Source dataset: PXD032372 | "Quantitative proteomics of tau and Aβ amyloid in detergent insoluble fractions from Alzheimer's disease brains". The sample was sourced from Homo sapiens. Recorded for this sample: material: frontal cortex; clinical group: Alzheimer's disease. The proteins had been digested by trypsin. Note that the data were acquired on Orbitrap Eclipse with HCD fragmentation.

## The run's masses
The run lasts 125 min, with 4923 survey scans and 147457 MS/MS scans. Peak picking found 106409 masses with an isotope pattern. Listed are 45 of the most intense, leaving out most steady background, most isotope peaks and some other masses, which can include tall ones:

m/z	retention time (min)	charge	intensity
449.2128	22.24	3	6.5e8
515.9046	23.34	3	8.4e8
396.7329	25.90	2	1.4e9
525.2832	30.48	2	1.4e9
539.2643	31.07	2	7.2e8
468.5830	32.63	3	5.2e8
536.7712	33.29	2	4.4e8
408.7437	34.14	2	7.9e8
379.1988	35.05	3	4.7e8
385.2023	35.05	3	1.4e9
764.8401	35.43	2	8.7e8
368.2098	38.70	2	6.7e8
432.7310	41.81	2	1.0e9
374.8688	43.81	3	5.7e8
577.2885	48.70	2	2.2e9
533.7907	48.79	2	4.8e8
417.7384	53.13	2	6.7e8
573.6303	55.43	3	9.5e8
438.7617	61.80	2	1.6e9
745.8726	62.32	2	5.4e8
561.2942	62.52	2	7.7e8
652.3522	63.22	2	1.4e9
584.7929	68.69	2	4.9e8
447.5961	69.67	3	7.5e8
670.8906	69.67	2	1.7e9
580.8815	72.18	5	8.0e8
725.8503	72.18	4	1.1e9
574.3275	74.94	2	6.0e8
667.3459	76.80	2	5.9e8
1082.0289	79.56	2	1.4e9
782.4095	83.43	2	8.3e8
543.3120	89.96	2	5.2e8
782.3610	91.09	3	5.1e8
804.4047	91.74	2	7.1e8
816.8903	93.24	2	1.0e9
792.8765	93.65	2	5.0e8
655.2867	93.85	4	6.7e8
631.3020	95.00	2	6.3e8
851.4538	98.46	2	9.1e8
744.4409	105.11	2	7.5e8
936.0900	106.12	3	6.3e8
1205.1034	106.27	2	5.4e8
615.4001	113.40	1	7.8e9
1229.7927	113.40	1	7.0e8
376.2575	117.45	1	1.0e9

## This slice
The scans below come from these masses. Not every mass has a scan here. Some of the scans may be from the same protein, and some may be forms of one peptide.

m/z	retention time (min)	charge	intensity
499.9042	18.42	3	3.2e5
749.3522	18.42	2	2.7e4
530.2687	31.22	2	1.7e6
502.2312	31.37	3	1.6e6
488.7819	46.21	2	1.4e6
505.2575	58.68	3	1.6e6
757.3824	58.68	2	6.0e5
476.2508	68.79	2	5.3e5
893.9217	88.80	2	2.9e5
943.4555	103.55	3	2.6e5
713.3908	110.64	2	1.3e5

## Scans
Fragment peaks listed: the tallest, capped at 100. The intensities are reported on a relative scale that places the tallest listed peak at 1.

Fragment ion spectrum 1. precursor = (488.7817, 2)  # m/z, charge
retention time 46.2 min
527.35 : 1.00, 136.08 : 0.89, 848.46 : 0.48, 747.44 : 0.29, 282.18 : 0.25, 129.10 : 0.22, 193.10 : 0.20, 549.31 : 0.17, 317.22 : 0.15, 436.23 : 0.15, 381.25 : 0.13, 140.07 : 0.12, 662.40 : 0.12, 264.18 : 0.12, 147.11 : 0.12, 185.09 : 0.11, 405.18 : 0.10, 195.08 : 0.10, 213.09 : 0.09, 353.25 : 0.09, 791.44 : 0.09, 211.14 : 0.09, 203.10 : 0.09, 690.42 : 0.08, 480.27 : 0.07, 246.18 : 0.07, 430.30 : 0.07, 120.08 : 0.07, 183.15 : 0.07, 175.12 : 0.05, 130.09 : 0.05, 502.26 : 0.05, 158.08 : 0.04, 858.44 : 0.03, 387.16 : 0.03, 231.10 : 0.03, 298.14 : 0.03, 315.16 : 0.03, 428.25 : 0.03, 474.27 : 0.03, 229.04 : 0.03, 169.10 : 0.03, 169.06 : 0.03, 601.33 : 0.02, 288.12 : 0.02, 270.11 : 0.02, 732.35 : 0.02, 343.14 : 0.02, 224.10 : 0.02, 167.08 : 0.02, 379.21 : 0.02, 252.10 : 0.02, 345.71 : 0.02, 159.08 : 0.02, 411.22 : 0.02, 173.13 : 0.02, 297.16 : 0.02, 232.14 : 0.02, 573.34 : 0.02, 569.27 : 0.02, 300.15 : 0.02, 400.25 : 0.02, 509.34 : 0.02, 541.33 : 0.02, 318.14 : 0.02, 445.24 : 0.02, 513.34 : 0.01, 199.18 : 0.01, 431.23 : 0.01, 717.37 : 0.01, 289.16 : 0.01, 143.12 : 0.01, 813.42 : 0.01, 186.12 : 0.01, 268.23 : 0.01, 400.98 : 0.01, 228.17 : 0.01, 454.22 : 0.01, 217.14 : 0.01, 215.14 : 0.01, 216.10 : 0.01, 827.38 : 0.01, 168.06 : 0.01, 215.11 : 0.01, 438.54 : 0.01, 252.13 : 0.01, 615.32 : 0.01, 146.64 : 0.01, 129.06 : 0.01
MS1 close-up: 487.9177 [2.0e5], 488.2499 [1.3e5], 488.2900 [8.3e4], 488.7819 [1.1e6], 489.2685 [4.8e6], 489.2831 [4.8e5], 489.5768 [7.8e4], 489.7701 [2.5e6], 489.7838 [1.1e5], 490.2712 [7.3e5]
Ranked matches:
* KGELLGFGR (confidence 0.99)
Source protein: Protein ZNF365 (ZNF365, Q70YC5)
Fragment ions:
ion	m/z
immonium F	120.08
b2-NH3	169.10
y1	175.12
b2	186.12
y2-NH3	215.11
y2	232.14
b3-H2O	297.16
b3-NH3	298.14
b3	315.16
y3	379.21
a4	400.25
b4-NH3	411.22
b4	428.25
y4	436.23
prec-NH3++	480.27
b5	541.33
y5	549.31
y6	662.40
y7	791.44
y8	848.46

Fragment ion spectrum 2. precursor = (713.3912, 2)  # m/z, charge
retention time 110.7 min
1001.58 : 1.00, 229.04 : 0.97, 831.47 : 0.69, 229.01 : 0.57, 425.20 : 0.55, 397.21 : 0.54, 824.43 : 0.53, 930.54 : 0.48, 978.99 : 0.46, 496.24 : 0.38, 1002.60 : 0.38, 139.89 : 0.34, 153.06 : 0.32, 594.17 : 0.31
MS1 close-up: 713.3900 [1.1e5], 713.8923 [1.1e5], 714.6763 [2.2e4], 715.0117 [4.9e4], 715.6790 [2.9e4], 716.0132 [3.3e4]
Ranked matches:
* (-17.03)-QVDVAVEMIAVLR (confidence 0.90)
Source protein: Protein ZNF365 (ZNF365, Q70YC5)
Fragment ions:
ion	m/z
a4	397.21
b4	425.20
b5	496.24
y7	831.47
y8	930.54
y9	1001.58

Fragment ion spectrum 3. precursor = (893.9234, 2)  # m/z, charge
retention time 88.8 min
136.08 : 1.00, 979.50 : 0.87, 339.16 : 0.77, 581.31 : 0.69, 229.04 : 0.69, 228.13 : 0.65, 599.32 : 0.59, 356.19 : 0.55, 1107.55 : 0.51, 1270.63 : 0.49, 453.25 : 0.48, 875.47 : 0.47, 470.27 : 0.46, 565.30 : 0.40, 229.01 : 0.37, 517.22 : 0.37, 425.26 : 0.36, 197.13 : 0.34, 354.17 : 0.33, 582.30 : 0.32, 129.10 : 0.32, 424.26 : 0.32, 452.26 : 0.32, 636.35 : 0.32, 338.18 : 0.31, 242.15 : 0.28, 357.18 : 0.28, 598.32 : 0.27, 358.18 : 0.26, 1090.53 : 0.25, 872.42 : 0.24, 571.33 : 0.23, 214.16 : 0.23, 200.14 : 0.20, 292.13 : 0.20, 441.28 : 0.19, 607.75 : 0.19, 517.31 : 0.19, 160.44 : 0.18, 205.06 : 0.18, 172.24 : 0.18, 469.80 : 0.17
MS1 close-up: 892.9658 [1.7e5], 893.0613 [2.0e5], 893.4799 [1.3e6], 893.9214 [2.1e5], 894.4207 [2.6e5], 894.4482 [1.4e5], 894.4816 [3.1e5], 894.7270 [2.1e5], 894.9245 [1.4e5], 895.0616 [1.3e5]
Ranked matches:
* (-17.03)-QLEYYQSQQASGFVR (confidence 0.90)
Source protein: Protein ZNF365 (ZNF365, Q70YC5)
Fragment ions:
ion	m/z
immonium Y	136.08
a2	197.13
b3	354.17
b4	517.22
y6	636.35
y9	979.50
y10-NH3	1090.53
y10	1107.55
y11	1270.63

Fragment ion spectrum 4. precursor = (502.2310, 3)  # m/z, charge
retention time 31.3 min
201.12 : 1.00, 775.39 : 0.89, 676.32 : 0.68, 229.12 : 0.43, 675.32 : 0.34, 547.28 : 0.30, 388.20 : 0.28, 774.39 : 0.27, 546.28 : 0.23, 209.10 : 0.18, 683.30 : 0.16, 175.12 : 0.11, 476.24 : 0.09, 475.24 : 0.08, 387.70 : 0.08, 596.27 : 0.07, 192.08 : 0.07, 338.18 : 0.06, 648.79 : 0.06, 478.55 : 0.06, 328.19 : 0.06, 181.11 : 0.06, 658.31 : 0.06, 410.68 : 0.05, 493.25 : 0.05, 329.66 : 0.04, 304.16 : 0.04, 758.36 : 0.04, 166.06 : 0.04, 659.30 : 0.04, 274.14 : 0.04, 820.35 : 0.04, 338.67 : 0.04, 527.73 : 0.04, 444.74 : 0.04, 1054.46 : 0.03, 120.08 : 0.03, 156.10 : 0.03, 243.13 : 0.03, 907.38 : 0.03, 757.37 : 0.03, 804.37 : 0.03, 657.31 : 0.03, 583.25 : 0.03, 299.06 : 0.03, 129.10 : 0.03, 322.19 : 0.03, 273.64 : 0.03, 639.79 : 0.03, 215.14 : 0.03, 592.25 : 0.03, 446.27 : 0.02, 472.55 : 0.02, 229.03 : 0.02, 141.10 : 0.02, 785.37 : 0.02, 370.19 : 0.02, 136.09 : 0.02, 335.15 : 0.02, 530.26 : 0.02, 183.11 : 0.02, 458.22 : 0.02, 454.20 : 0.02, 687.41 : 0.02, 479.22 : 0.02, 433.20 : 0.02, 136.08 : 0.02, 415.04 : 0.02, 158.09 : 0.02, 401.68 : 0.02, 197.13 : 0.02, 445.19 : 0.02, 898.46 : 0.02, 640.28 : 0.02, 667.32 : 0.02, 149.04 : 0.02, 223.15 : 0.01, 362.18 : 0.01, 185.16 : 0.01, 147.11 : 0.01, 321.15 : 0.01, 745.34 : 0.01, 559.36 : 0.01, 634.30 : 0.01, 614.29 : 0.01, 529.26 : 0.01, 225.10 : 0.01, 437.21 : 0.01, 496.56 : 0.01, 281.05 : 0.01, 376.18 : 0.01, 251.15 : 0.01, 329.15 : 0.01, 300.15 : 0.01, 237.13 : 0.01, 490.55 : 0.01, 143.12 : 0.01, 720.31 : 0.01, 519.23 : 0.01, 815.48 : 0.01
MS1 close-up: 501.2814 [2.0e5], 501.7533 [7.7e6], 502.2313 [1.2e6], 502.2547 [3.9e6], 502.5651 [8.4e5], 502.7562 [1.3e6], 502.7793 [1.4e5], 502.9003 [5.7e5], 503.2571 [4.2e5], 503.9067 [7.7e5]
Ranked matches:
* AHLEFSHSYEER (confidence 0.99)
Source protein: Protein ZNF365 (ZNF365, Q70YC5)
Fragment ions:
ion	m/z
immonium F	120.08
immonium Y	136.08
y1-NH3	158.09
y1	175.12
a2	181.11
b2	209.10
y2	304.16
b3	322.19
y6-H2O++	401.68
y6++	410.68
y3	433.20
y7-H2O++	445.19
y7++	454.20
y11+++	478.55
y8++	527.73
y9-H2O++	583.25
y9++	592.25
y4	596.27
y10-H2O++	639.79
y10-NH3++	640.28
y10++	648.79
b6-H2O	667.32
y5	683.30
b7-H2O	804.37
y6	820.35
y7	907.38
y8	1054.46
Likely also present: DIVEAHYR/2 at m/z 501.75, with b2 229.12, b3 328.19, y3 475.24, y4 546.28, y5 675.32, y6 774.39

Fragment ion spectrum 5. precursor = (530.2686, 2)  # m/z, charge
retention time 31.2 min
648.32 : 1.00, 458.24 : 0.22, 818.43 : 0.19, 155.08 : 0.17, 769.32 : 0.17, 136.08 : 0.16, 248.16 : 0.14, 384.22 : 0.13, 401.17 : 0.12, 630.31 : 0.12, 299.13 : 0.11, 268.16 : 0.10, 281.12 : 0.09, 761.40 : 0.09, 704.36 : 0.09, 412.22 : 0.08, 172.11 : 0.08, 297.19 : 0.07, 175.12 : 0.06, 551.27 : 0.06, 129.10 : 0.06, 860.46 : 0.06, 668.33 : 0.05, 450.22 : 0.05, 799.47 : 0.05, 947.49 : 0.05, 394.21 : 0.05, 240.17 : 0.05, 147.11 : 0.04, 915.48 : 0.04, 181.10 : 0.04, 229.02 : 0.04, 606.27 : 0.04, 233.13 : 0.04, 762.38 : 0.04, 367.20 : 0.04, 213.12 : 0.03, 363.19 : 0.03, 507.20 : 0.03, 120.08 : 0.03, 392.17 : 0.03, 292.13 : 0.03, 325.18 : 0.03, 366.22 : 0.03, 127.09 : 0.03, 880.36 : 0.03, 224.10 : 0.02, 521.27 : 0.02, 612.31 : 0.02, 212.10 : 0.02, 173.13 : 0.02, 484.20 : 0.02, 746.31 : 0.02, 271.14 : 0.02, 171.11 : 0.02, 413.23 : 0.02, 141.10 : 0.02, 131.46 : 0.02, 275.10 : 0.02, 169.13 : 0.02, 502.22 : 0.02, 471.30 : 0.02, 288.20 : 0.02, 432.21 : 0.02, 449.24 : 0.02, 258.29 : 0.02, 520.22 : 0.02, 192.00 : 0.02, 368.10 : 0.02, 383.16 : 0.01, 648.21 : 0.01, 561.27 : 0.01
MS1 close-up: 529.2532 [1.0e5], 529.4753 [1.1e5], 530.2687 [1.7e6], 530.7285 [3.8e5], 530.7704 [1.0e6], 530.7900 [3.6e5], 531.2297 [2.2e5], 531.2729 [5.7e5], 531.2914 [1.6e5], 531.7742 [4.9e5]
Ranked matches:
* SGPGLPTSDTK (confidence 0.99)
Source protein: Protein ZNF365 (ZNF365, Q70YC5)
Fragment ions:
ion	m/z
internal-GP-CO	127.09
y1-H2O	129.10
y1	147.11
internal-GP	155.08
internal-GL	171.11
internal-GPG	212.10
b3-H2O	224.10
y2	248.16
internal-PGL	268.16
a4	271.14
b4-H2O	281.12
b4	299.13
internal-GPGL	325.18
y3	363.19
a5	384.22
b5-H2O	394.21
internal-PTSD	401.17
b5	412.22
y4-H2O	432.21
y9-H2O++	449.24
y4	450.22
y9++	458.24
internal-PTSDT	502.22
prec-H2O++	521.27
y5	551.27
y6-H2O	630.31
y6	648.32
y7	761.40
y8	818.43
y9	915.48

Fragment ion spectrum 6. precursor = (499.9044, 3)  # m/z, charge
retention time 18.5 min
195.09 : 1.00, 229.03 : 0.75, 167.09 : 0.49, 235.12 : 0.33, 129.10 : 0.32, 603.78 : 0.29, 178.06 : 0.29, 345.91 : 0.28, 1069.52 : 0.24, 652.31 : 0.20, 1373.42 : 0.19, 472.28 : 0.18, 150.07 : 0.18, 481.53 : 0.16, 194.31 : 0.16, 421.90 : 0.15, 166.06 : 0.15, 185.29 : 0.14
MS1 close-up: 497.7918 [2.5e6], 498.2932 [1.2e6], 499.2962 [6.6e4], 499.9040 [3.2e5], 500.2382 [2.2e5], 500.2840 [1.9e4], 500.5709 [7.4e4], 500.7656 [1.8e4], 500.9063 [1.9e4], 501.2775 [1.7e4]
Ranked matches:
* GHPHSVC(+57.02)NHPDLK (confidence 0.90)
Source protein: Protein ZNF365 (ZNF365, Q70YC5)
Fragment ions:
ion	m/z
y1-H2O	129.10
a2	167.09
b2	195.09
internal-HP	235.12
y4	472.28
y10++	603.78
y11++	652.31
y9	1069.52

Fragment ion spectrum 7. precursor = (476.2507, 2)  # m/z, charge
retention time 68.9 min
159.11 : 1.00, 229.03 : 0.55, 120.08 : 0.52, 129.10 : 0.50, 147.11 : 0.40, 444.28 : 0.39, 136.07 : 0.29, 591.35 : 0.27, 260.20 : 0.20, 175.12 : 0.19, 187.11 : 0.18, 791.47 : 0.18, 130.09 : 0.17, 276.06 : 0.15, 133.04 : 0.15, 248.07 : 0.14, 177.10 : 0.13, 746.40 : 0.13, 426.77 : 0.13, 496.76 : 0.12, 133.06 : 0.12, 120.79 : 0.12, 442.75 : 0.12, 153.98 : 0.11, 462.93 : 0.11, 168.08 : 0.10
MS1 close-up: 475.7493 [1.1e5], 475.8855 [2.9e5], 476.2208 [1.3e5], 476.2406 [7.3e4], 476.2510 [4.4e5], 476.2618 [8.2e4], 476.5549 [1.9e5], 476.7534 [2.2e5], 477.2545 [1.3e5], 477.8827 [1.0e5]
Ranked matches:
* C(+57.02)SLFPSLK (confidence 0.99)
Source protein: Protein ZNF365 (ZNF365, Q70YC5)
Fragment ions:
ion	m/z
immonium F	120.08
y1-H2O	129.10
y1-NH3	130.09
a1	133.04
y1	147.11
b2	248.07
y2	260.20
y4	444.28
y5	591.35
y7	791.47

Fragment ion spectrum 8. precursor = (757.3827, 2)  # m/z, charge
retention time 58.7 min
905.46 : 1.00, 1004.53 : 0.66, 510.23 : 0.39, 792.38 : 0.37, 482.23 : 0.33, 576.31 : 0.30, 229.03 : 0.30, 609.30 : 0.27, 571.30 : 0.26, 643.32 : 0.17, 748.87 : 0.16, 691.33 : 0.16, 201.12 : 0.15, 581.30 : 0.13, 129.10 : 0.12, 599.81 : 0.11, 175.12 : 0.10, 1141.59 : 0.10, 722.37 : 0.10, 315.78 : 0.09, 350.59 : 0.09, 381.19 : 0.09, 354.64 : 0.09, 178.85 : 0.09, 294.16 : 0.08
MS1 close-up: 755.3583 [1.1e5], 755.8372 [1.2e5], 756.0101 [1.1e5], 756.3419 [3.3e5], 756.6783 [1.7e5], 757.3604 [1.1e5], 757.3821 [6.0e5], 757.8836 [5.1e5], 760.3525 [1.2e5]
Ranked matches:
* DLSGHVLTDISSNR (confidence 0.99)
Source protein: Protein ZNF365 (ZNF365, Q70YC5)
Fragment ions:
ion	m/z
y1	175.12
a2	201.12
internal-SGHV	381.19
a5	482.23
b5	510.23
y10++	571.30
y5	576.31
a6	581.30
y11++	599.81
b6	609.30
y12++	643.32
y6	691.33
prec-NH3++	748.87
y7	792.38
y8	905.46
y9	1004.53
y10	1141.59

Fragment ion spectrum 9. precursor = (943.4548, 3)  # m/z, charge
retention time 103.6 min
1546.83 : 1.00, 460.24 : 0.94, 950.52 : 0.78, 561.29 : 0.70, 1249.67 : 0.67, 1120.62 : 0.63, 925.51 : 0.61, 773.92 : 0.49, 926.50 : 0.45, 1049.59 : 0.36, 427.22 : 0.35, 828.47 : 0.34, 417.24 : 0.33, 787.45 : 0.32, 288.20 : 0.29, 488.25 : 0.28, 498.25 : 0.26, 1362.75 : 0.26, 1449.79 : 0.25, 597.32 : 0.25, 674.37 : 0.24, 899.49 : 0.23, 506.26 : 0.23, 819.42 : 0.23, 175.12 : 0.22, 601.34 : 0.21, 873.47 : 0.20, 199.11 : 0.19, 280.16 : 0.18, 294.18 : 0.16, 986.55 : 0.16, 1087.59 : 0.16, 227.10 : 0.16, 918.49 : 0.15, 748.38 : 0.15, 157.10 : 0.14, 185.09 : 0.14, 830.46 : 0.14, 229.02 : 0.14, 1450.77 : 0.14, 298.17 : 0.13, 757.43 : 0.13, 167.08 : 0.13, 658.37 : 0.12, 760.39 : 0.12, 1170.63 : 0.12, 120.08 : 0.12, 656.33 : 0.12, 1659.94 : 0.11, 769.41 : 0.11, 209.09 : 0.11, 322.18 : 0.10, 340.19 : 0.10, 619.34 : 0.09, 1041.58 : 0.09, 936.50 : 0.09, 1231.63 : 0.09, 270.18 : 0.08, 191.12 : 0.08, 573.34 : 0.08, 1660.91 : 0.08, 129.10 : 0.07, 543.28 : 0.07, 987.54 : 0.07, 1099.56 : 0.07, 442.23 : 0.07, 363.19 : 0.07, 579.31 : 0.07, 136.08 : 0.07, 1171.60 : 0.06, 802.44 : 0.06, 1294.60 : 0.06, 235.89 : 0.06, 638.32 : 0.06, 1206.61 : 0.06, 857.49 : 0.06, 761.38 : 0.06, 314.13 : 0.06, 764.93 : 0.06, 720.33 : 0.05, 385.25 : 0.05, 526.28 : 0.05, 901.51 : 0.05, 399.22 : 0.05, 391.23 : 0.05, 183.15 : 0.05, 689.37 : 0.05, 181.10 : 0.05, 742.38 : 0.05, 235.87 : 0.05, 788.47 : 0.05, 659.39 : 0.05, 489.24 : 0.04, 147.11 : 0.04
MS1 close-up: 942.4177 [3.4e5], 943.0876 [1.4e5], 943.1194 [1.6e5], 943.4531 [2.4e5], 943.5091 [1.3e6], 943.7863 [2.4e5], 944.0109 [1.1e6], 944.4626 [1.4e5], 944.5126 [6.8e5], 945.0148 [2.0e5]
Ranked matches:
* AFEESRYPWQESFENVAVC(+57.02)LPLR picked at isotope +1 (confidence 0.90)
Source protein: Protein ZNF365 (ZNF365, Q70YC5)
Fragment ions:
ion	m/z
immonium F	120.08
immonium Y	136.08
y1	175.12
a2	191.12
y2	288.20
y3	385.25
y5	658.37
b6	720.33
y6	757.43
y7	828.47
y9	1041.58
y10	1170.63
b10	1294.60

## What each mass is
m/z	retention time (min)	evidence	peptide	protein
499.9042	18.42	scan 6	GHPHSVC(+57.02)NHPDLK	ZNF365
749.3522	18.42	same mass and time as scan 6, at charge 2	GHPHSVC(+57.02)NHPDLK	ZNF365
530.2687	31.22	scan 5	SGPGLPTSDTK	ZNF365
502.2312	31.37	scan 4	AHLEFSHSYEER	ZNF365
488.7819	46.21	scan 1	KGELLGFGR	ZNF365
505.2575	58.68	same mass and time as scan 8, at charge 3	DLSGHVLTDISSNR	ZNF365
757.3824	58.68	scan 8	DLSGHVLTDISSNR	ZNF365
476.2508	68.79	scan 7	C(+57.02)SLFPSLK	ZNF365
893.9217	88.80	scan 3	(-17.03)-QLEYYQSQQASGFVR	ZNF365
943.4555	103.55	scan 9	AFEESRYPWQESFENVAVC(+57.02)LPLR picked at isotope +1	ZNF365
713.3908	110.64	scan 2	(-17.03)-QVDVAVEMIAVLR	ZNF365

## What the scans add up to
- Scans 1, 2, 3, 4, 5, 6, 7, 8 and 9: 9 peptides of Protein ZNF365 (ZNF365, Q70YC5). These scans cover residues 5-27, 45-56, 62-69, 144-154, 221-233, 288-316, 324-336 and 379-387 of its 407 residues.